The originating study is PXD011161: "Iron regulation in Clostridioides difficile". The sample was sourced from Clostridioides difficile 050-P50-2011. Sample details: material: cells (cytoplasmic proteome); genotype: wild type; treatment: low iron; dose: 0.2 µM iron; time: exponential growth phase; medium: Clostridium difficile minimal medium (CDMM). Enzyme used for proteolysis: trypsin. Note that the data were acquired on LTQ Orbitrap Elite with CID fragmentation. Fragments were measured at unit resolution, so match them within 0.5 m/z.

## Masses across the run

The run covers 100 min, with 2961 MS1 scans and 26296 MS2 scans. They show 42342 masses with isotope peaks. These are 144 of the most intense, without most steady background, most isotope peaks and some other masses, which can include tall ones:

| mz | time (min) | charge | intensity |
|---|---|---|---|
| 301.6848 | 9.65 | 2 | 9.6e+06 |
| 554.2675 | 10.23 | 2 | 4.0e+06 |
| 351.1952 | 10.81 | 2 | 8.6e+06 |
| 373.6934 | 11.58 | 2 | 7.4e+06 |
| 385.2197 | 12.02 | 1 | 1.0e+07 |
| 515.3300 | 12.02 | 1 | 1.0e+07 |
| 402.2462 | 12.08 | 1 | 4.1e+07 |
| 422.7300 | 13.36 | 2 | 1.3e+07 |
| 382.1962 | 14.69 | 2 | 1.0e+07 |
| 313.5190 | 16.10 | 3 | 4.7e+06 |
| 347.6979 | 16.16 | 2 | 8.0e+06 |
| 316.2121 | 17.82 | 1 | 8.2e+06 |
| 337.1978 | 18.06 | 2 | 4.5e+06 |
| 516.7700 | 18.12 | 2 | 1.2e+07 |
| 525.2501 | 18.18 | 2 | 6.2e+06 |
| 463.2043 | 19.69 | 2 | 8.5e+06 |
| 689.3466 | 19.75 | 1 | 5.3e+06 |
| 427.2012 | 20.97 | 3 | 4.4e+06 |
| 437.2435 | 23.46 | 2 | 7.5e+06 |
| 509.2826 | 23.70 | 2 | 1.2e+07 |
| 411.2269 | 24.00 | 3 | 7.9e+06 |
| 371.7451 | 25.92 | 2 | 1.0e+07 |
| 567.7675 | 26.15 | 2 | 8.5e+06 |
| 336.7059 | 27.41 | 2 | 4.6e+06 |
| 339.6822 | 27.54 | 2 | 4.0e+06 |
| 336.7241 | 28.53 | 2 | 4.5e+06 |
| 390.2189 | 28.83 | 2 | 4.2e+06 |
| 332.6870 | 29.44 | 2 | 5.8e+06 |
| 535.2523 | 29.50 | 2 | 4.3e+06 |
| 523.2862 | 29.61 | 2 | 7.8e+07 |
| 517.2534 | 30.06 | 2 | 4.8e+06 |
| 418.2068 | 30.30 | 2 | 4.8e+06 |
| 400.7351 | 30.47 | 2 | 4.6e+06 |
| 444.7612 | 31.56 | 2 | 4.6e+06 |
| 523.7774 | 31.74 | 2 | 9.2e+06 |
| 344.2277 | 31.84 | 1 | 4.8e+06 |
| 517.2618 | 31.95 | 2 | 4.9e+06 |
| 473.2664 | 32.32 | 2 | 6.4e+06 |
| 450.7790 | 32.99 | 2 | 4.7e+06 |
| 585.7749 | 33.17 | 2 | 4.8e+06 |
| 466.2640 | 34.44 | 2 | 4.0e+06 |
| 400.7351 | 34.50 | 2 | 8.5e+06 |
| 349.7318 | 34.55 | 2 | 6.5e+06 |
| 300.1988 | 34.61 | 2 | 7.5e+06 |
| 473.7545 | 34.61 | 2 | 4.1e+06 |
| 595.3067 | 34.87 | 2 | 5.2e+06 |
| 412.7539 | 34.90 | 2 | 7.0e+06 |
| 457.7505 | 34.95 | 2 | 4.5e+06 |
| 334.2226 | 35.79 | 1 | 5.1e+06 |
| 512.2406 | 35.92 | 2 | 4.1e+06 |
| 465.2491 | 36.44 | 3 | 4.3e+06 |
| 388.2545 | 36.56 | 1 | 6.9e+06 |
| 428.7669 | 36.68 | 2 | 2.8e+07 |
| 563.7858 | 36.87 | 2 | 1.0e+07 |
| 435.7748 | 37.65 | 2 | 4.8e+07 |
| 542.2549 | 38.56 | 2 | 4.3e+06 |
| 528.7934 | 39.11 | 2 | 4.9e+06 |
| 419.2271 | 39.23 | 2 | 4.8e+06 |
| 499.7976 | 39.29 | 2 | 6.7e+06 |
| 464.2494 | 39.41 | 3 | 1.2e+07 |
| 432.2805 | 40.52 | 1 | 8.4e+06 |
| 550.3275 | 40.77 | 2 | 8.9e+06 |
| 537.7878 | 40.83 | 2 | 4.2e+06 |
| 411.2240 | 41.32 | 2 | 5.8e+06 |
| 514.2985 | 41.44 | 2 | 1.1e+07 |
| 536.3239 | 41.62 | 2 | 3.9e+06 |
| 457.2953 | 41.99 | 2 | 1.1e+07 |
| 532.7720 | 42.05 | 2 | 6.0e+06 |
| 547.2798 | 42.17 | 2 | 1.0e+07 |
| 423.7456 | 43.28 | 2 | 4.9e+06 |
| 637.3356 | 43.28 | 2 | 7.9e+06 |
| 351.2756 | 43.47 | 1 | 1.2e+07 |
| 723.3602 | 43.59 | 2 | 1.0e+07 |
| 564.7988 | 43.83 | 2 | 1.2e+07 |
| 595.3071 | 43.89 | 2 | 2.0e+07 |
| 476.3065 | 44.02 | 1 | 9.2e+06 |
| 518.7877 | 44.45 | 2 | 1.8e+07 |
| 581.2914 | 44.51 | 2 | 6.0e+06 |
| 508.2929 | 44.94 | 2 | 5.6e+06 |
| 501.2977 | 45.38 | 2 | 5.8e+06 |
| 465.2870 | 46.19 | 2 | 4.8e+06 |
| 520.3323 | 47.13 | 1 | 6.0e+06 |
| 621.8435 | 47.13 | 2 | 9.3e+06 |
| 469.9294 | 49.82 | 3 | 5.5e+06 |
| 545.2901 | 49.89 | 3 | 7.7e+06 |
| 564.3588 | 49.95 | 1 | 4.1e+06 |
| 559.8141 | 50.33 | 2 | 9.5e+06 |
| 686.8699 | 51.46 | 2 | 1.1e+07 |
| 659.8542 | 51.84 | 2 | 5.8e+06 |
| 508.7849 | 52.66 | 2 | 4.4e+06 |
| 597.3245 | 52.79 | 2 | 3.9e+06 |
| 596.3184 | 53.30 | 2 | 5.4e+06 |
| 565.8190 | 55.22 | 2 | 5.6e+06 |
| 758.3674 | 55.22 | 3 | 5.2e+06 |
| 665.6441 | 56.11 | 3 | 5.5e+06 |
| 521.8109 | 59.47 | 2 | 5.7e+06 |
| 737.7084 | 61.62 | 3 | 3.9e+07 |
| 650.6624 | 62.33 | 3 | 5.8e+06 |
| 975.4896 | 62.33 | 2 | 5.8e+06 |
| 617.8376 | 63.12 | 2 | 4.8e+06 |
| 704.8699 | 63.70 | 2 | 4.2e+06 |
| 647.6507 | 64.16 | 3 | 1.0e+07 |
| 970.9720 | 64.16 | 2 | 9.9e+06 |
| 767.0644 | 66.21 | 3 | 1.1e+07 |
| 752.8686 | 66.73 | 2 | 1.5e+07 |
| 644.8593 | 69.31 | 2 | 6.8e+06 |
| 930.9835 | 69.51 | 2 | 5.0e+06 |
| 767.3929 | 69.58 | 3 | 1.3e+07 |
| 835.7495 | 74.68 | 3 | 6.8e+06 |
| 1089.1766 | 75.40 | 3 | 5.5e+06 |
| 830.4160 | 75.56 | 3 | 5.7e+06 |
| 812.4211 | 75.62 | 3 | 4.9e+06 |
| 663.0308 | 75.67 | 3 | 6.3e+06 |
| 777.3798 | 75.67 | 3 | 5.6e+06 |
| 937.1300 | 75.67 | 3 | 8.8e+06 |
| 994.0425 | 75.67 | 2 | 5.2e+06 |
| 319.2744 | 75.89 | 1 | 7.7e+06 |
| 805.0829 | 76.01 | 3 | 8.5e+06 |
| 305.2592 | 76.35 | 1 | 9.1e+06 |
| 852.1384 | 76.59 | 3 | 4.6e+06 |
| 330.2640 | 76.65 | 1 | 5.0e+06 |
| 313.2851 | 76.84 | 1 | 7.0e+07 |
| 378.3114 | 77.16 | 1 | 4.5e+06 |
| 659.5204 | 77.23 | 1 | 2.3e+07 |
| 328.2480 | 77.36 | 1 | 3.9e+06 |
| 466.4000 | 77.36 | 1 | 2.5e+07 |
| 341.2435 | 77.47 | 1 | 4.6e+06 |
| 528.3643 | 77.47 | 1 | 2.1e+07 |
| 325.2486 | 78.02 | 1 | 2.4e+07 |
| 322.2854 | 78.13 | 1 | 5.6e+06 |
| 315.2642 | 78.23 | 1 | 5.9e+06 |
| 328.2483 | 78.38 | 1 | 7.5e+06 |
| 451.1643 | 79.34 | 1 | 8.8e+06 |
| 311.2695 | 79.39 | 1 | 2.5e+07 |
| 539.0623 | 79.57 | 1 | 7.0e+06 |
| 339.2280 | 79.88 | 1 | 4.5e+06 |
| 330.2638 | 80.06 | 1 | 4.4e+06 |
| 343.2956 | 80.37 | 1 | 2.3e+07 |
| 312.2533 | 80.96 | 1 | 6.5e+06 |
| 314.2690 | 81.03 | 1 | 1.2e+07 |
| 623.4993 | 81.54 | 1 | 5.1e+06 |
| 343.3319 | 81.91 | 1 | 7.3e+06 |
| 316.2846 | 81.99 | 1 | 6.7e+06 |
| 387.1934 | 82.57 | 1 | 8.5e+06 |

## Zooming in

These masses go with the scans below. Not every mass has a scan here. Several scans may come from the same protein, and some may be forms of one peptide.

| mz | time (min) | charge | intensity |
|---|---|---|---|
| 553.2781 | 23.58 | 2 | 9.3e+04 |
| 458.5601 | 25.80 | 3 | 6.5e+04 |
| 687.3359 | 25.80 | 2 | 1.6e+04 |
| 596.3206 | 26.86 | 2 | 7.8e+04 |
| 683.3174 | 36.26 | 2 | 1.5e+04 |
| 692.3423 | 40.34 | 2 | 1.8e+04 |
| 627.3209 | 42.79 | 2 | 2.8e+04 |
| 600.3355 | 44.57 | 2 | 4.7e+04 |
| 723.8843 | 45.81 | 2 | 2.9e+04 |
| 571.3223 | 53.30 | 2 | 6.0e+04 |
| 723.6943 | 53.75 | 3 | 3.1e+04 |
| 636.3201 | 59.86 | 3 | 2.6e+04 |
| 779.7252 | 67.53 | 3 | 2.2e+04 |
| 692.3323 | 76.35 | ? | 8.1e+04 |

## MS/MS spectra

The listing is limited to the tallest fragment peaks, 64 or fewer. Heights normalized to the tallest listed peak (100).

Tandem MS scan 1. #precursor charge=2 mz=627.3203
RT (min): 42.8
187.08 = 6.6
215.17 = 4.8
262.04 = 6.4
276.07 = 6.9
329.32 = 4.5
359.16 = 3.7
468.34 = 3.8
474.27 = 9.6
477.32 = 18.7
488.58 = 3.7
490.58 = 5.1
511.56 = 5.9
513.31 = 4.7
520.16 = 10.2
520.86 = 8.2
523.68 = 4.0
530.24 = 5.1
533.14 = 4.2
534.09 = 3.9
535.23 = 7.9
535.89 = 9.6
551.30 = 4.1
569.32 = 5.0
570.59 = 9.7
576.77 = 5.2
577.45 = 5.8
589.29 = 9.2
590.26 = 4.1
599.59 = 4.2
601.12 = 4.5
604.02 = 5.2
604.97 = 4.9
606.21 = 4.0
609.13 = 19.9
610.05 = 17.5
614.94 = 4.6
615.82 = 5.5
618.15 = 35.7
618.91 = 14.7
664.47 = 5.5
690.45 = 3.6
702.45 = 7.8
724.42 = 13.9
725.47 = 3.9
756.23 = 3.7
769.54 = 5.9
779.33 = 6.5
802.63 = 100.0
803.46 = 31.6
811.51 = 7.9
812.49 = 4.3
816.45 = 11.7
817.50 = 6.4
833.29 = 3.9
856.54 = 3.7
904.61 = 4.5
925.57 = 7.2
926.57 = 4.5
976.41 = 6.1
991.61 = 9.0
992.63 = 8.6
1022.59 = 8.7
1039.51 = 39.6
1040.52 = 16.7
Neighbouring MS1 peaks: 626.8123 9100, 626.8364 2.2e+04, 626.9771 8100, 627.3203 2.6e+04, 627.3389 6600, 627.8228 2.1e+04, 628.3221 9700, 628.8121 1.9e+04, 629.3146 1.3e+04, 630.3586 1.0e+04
Interpretation: TINNSFSIETK, very strong, 99%
Peak identities: 187.08: a2+ | 215.17: b2+ | 329.32: b3+ | 359.16: y3-H2O+ | 513.31: b5-NH3+ | 520.16: y9++ | 530.24: b5+ | 577.45: y5+ | 618.15: prec-H2O++ | 724.42: y6+ | 725.47: y6+ isotope | 811.51: y7+ | 812.49: y7+ isotope | 925.57: y8+ | 926.57: y8+ isotope | 1022.59: y9-NH3+ | 1039.51: y9+ | 1040.52: y9+ isotope

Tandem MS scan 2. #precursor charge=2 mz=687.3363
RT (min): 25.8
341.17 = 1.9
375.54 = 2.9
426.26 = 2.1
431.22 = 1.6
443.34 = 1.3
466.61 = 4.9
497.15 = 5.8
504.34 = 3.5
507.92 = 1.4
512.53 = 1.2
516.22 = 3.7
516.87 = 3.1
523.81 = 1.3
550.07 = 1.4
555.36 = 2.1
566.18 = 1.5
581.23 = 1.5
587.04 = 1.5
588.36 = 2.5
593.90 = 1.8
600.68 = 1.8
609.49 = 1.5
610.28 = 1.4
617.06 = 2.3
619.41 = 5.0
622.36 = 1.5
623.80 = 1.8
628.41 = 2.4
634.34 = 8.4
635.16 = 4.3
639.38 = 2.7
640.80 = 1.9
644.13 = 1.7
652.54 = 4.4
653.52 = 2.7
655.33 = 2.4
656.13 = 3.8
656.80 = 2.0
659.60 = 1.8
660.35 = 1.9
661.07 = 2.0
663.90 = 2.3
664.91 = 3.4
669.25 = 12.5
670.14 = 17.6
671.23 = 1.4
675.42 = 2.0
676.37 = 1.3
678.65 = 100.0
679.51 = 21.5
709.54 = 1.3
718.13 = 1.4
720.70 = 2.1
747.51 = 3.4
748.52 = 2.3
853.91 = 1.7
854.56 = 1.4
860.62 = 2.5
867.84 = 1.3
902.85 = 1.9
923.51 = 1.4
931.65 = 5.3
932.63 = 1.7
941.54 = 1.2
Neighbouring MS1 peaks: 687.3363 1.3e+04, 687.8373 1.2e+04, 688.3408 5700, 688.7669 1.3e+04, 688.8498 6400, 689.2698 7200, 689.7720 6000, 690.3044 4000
Interpretation: QAQDAIKDEAER, very strong, 99%
Peak identities: 426.26: b4-NH3+ | 504.34: y4+ | 619.41: y5+ | 678.65: prec-H2O++ | 747.51: y6+ | 860.62: y7+ | 931.65: y8+ | 932.63: y8+ isotope

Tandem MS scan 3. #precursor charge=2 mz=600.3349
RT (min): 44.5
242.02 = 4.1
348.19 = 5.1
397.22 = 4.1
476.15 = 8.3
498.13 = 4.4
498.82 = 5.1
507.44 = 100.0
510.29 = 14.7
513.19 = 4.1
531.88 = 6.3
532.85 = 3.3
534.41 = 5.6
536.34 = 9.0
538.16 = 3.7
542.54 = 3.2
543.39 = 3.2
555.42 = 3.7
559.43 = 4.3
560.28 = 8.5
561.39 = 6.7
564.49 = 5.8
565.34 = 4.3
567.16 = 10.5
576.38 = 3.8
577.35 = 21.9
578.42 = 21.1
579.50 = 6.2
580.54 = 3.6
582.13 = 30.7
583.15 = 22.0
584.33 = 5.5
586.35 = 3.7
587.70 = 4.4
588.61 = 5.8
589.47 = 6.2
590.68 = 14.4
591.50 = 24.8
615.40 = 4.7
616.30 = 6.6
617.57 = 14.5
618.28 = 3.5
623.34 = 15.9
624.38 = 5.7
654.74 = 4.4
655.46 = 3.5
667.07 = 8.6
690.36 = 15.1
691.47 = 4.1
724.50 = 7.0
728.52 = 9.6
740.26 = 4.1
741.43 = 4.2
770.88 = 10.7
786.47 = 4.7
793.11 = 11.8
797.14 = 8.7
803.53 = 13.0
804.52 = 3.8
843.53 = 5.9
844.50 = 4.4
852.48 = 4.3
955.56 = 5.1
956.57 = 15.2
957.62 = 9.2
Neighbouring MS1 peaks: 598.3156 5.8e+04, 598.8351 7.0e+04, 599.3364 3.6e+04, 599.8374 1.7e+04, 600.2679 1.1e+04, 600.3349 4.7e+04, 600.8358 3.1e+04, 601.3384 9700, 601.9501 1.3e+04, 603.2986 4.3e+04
Interpretation: DAPILLTQSNK, very strong, 99%
Peak identities: 348.19: y3+ | 397.22: b4+ | 476.15: y4+ | 507.44: y9++ | 510.29: b5+ | 560.28: y5-NH3+ | 577.35: y5+ | 591.50: prec-H2O++ | 623.34: b6+ | 624.38: b6+ isotope | 690.36: y6+ | 691.47: y6+ isotope | 724.50: b7+ | 786.47: y7-NH3+ | 803.53: y7+ | 804.52: y7+ isotope | 852.48: b8+

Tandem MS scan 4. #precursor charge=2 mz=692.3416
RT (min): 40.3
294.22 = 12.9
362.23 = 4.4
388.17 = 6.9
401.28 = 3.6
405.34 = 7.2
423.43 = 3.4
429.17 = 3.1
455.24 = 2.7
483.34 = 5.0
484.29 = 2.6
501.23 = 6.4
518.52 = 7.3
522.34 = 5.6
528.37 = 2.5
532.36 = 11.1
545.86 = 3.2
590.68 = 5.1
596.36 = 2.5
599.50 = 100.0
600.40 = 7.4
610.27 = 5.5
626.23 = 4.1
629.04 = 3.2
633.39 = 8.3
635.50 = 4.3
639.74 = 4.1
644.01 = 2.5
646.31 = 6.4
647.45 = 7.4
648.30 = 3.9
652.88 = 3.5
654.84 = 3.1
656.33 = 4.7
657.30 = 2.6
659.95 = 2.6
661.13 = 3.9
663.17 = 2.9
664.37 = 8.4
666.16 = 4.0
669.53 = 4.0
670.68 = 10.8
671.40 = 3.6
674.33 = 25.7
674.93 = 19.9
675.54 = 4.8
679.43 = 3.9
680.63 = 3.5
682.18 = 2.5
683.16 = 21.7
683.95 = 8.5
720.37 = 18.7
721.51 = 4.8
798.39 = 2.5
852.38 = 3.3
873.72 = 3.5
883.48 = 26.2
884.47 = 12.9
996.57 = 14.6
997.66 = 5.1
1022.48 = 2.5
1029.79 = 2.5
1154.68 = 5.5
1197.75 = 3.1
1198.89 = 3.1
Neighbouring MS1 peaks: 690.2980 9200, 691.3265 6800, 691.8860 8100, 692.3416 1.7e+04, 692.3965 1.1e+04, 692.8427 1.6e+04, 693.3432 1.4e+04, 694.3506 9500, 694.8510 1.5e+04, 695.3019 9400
Interpretation: NDGTLYSTGLNTK, very strong, 99%
Peak identities: 362.23: y3+ | 388.17: b4+ | 483.34: b5-H2O+ | 501.23: b5+ | 532.36: y5+ | 633.39: y6+ | 646.31: b6-H2O+ | 664.37: b6+ | 683.16: prec-H2O++ | 720.37: y7+ | 721.51: y7+ isotope | 852.38: b8+ | 883.48: y8+ | 884.47: y8+ isotope | 996.57: y9+ | 997.66: y9+ isotope | 1022.48: b10+ | 1154.68: y11+

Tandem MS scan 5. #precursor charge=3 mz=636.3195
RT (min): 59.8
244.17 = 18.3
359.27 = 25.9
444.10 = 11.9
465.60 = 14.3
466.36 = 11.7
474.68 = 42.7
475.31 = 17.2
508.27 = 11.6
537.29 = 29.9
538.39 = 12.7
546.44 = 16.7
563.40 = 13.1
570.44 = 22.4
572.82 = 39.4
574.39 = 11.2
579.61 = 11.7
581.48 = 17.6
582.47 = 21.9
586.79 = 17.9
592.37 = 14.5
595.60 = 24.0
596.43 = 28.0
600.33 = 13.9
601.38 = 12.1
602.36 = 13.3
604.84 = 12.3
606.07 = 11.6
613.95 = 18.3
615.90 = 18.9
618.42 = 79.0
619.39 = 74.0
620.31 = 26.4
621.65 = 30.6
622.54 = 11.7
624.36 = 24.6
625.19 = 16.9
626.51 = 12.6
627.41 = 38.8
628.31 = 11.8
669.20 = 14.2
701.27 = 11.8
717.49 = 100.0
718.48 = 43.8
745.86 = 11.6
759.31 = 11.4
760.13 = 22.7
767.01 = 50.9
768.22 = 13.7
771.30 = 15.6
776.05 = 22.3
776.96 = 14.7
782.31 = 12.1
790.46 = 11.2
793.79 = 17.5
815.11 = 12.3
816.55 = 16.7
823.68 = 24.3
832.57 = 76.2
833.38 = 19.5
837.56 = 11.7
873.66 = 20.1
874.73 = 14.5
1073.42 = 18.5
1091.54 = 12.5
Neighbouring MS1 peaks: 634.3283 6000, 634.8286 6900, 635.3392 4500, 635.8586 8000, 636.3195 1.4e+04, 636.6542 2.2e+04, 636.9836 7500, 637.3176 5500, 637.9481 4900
Interpretation: ELEKM[+15.9949]EEEGVFNVLPK, strong, 85% / anything else, very weak, 15%
Peak identities: 244.17: y2+ | 546.44: b9++ | 570.44: y5+ | 717.49: y6+ | 718.48: y6+ isotope | 767.01: b13-H2O++ | 776.05: b13++ | 816.55: y7+ | 832.57: b14++ | 873.66: y8+ | 874.73: y8+ isotope | 1091.54: b9+

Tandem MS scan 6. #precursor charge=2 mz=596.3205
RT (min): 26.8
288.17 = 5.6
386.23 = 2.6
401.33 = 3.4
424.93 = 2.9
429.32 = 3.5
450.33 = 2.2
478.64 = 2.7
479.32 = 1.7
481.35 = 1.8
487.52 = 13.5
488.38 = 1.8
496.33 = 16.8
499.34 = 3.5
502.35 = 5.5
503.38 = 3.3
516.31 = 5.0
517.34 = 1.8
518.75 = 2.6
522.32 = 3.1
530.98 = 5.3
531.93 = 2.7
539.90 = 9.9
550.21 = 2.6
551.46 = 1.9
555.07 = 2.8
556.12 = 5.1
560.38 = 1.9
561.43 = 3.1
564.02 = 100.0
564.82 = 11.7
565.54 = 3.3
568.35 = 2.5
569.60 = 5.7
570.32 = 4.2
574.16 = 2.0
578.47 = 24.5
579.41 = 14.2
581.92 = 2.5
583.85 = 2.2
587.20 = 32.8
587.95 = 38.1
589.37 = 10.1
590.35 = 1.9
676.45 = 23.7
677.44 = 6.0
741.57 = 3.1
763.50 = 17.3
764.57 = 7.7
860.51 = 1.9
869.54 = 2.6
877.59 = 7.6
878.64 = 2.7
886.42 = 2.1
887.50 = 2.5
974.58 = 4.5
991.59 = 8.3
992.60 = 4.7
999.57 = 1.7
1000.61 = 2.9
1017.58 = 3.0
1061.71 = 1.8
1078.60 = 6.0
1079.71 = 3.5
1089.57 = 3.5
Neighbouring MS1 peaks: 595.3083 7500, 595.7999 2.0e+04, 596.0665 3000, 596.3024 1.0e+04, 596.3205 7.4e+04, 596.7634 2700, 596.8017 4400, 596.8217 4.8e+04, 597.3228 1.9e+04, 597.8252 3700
Interpretation: ISNNSSSTIIR, very strong, 99%
Peak identities: 288.17: y2+ | 429.32: b4+ | 487.52: y9-H2O++ | 496.33: y9++ | 499.34: b5-NH3+ | 502.35: y4+ | 516.31: b5+ | 517.34: b5+ isotope | 539.90: y10++ | 587.20: prec-H2O++ | 589.37: y5+ | 590.35: y5+ isotope | 676.45: y6+ | 677.44: y6+ isotope | 763.50: y7+ | 764.57: y7+ isotope | 860.51: y8-NH3+ | 877.59: y8+ | 878.64: y8+ isotope | 886.42: b9-H2O+ | 887.50: b9-NH3+ | 974.58: y9-NH3+ | 991.59: y9+ | 992.60: y9+ isotope | 999.57: b10-H2O+ | 1000.61: b10-NH3+ | 1017.58: b10+ | 1078.60: y10+ | 1079.71: y10+ isotope

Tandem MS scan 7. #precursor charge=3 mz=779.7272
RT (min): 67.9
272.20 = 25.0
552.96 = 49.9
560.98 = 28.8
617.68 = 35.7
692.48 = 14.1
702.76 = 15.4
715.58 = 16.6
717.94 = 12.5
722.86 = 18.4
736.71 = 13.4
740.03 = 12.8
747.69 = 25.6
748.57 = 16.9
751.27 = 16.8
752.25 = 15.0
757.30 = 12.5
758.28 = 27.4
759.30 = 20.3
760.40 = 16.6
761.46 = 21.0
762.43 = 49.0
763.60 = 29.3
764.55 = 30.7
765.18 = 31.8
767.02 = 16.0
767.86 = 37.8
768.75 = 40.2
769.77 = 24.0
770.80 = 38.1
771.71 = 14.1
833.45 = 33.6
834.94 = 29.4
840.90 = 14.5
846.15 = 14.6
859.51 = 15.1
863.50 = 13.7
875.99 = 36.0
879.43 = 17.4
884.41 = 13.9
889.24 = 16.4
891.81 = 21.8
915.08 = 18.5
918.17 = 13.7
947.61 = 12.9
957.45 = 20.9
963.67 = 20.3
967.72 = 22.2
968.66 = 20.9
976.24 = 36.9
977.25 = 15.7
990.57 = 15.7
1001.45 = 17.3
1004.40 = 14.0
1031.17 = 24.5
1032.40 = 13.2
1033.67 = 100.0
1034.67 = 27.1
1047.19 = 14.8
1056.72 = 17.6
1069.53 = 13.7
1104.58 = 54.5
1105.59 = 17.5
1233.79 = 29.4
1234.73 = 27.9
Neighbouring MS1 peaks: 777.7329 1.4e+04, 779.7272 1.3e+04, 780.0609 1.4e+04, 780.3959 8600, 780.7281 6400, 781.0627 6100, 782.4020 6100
Interpretation: YLGGIKDM[+15.9949]PELPGAM[+15.9949]FVVDPR, strong, 85% / anything else, very weak, 15%
Peak identities: 272.20: y2+ | 552.96: y10++ | 560.98: b10++ | 617.68: b11++ | 722.86: y13++ | 879.43: y7+ | 976.24: b18++ | 990.57: y9-NH3+ | 1031.17: y19++ | 1033.67: b19++ | 1104.58: y10+ | 1105.59: y10+ isotope | 1233.79: b11+ | 1234.73: b11+ isotope

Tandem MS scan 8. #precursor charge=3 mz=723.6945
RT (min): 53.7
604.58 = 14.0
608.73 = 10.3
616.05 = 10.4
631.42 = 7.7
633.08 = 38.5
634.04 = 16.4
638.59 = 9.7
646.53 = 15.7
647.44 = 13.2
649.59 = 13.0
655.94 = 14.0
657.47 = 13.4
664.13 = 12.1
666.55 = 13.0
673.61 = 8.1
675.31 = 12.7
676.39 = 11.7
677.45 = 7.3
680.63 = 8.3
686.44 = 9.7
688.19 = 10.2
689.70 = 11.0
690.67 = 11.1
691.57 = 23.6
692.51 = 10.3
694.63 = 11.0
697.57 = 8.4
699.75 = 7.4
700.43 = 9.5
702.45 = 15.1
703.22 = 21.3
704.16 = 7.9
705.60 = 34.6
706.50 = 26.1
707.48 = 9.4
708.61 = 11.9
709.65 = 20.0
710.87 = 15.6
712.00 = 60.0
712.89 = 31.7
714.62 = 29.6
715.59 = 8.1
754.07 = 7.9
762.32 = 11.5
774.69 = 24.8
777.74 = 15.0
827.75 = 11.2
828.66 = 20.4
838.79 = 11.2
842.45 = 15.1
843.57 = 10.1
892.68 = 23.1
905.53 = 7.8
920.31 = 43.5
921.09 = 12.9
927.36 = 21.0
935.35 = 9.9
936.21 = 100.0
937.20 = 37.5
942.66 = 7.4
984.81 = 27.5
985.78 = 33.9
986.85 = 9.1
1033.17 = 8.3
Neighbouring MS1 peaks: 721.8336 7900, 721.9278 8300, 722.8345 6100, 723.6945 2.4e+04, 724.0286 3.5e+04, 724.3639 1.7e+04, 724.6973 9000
Interpretation: NSEYQLGIGHNNPVTELQR, very strong, 99%
Peak identities: 604.58: y10++ | 633.08: y11++ | 762.32: b14++ | 774.69: y14++ | 842.45: y7+ | 843.57: y7+ isotope | 905.53: b8+ | 920.31: y16++

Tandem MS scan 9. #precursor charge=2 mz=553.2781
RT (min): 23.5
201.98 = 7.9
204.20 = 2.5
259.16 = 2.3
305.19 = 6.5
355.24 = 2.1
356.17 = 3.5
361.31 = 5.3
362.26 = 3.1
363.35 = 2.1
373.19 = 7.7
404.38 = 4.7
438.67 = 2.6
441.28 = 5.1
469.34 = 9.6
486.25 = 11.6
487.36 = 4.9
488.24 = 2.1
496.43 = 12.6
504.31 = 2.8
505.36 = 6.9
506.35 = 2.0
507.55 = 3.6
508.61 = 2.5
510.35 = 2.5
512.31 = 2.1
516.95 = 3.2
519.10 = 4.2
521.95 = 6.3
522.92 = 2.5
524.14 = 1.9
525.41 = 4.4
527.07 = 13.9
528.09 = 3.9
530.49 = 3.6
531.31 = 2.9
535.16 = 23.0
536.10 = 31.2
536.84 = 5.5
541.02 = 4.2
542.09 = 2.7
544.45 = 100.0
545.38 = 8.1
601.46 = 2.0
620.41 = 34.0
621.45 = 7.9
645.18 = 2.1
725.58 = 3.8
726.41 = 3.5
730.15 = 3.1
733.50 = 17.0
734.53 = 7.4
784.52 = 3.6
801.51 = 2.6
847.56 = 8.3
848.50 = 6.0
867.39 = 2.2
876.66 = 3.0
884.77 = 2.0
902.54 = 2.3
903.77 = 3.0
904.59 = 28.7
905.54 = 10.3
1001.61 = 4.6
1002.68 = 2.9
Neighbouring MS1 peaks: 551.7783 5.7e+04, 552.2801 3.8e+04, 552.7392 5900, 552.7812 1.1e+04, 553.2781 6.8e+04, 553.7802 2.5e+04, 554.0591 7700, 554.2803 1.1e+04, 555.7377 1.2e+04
Interpretation: NSGNIDTVTGK, very strong, 99%
Peak identities: 204.20: y2+ | 259.16: b3+ | 305.19: y3+ | 355.24: b4-H2O+ | 356.17: b4-NH3+ | 373.19: b4+ | 404.38: y4+ | 469.34: b5-NH3+ | 486.25: b5+ | 496.43: y10++ | 505.36: y5+ | 506.35: y5+ isotope | 544.45: prec-H2O++ | 620.41: y6+ | 621.45: y6+ isotope | 733.50: y7+ | 734.53: y7+ isotope | 801.51: b8+ | 847.56: y8+ | 902.54: b9+ | 904.59: y9+ | 905.54: y9+ isotope

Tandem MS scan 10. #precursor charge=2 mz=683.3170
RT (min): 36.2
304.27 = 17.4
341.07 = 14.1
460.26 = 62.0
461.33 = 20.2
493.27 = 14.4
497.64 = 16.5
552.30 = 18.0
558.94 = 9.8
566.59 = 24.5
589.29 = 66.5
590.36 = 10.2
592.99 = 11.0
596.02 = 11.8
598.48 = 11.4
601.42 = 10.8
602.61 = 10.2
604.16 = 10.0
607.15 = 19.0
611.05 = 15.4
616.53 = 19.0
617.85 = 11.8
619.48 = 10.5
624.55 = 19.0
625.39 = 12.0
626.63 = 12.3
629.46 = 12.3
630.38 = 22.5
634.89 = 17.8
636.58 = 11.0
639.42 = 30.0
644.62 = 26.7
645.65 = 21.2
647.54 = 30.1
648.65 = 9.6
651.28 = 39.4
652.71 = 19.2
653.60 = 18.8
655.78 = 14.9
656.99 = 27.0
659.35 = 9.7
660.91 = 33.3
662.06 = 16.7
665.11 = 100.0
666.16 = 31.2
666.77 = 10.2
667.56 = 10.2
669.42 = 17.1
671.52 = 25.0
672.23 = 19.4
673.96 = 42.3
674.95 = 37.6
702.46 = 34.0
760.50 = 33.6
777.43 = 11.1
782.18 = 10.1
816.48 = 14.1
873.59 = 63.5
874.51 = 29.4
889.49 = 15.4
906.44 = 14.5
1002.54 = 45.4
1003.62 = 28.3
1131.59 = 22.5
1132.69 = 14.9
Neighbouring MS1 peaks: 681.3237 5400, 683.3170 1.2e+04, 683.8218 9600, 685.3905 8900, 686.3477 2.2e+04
Interpretation: YAEEGNIEGVER, very strong, 99%
Peak identities: 304.27: y2+ | 460.26: y4+ | 461.33: y4+ isotope | 493.27: b4+ | 589.29: y5+ | 590.36: y5+ isotope | 702.46: y6+ | 777.43: b7+ | 816.48: y7+ | 873.59: y8+ | 874.51: y8+ isotope | 889.49: b8-NH3+ | 906.44: b8+ | 1002.54: y9+ | 1003.62: y9+ isotope | 1131.59: y10+ | 1132.69: y10+ isotope

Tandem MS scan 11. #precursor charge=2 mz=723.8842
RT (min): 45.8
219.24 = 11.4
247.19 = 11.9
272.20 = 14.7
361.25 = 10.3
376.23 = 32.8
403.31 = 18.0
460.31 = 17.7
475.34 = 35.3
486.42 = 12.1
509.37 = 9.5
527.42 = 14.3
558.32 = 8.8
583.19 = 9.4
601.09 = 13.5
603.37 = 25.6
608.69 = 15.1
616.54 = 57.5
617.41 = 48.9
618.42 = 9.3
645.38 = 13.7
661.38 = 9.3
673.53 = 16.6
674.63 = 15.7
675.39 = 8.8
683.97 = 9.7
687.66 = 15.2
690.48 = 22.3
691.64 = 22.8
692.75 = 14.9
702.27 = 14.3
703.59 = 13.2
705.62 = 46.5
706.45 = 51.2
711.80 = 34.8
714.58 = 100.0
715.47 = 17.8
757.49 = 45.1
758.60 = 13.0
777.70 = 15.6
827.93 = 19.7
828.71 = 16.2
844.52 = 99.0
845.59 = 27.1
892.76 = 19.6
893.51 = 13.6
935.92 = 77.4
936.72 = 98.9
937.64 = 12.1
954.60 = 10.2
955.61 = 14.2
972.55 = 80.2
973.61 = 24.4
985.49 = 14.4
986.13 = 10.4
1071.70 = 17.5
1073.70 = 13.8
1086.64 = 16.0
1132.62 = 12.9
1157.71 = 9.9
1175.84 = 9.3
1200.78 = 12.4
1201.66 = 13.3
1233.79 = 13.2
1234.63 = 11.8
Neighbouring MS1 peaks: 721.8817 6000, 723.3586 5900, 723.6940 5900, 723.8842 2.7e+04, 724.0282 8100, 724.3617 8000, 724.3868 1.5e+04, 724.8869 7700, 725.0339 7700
Interpretation: FVEVQSPTVVGER, very strong, 99%
Peak identities: 219.24: a2+ | 247.19: b2+ | 361.25: y3+ | 376.23: b3+ | 460.31: y4+ | 475.34: b4+ | 601.09: y11++ | 603.37: b5+ | 690.48: b6+ | 714.58: prec-H2O++ | 757.49: y7+ | 758.60: y7+ isotope | 844.52: y8+ | 845.59: y8+ isotope | 954.60: y9-H2O+ | 972.55: y9+ | 973.61: y9+ isotope | 1071.70: y10+ | 1086.64: b10+ | 1200.78: y11+

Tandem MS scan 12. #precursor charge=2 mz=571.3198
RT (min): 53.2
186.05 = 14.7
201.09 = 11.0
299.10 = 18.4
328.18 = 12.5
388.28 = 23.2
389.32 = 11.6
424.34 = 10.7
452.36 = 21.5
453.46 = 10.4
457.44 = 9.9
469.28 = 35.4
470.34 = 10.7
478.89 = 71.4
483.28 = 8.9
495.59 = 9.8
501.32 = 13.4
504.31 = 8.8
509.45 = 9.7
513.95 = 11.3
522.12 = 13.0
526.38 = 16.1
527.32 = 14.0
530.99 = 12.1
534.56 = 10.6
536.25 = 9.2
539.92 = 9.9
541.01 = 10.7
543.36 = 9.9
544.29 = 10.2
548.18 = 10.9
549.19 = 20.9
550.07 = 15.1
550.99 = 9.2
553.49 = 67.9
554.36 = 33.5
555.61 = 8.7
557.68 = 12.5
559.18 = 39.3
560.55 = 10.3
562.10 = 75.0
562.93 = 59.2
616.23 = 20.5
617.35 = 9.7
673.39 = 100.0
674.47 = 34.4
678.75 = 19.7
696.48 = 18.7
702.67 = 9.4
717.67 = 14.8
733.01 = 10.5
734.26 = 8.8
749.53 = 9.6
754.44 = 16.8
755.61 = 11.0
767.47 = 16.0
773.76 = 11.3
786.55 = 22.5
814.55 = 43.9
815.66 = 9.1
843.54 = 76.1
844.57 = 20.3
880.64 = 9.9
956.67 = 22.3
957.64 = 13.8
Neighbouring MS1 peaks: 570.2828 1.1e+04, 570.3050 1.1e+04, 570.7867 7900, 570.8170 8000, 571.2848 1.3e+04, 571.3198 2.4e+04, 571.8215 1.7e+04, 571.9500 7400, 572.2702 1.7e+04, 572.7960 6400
Interpretation: GQLGLGDIVNR, very strong, 99%
Peak identities: 186.05: b2+ | 299.10: b3+ | 328.18: a4+ or y6-H2O++ | 388.28: y3+ | 469.28: b5+ | 470.34: b5+ isotope | 478.89: y9++ | 501.32: y4+ | 526.38: b6+ | 562.10: prec-H2O++ | 616.23: y5+ | 617.35: y5+ isotope | 673.39: y6+ | 674.47: y6+ isotope | 754.44: b8+ | 786.55: y7+ | 843.54: y8+ | 844.57: y8+ isotope | 956.67: y9+ | 957.64: y9+ isotope

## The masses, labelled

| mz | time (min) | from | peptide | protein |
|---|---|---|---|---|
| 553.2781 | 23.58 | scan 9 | NSGNIDTVTGK | Adhesin (A0A4D6CAB7) |
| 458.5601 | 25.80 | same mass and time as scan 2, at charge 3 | QAQDAIKDEAER | rpsB |
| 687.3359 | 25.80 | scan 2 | QAQDAIKDEAER | rpsB |
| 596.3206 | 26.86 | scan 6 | ISNNSSSTIIR | Adhesin (A0A4D6CAB7) |
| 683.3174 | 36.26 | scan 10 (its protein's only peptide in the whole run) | YAEEGNIEGVER | PTS system, mannose/fructose/sorbose IIC component (Q18AS7) (rests on one peptide) |
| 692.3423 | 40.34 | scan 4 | NDGTLYSTGLNTK | RCC1 domain-containing protein, alpha-tubulin suppressor (A0A381I937) |
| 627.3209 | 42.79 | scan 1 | TINNSFSIETK | Adhesin (A0A4D6CAB7) |
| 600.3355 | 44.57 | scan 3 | DAPILLTQSNK | Adhesin (A0A4D6CAB7) |
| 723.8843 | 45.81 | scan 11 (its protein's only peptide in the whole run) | FVEVQSPTVVGER | Methionine synthase (A0AB74R7P9) (rests on one peptide) |
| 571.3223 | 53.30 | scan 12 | GQLGLGDIVNR | RCC1 domain-containing protein, alpha-tubulin suppressor (A0A381I937) |
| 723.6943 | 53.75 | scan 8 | NSEYQLGIGHNNPVTELQR | RCC1 domain-containing protein, alpha-tubulin suppressor (A0A381I937) |
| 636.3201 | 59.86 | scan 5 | ELEKM[+15.9949]EEEGVFNVLPK | rpsB |
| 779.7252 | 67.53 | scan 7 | YLGGIKDM[+15.9949]PELPGAM[+15.9949]FVVDPR | rpsB |
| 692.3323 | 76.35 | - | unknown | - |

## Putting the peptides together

- Scans 1, 3, 6 and 9: 4 peptides of Adhesin (A0A4D6CAB7). These scans cover residues 78-88, 362-372 and 466-487 of its 593 residues.
- Scans 2, 5 and 7: 3 peptides of Small ribosomal subunit protein uS2 (rpsB, Q185S8). These scans cover residues 75-86, 116-131 and 147-167 of its 237 residues.
- Scans 4, 8 and 12: 3 peptides of RCC1 domain-containing protein, alpha-tubulin suppressor (NCTC13307_01721, A0A381I937). These scans cover residues 547-570 and 1005-1023 of its 1368 residues.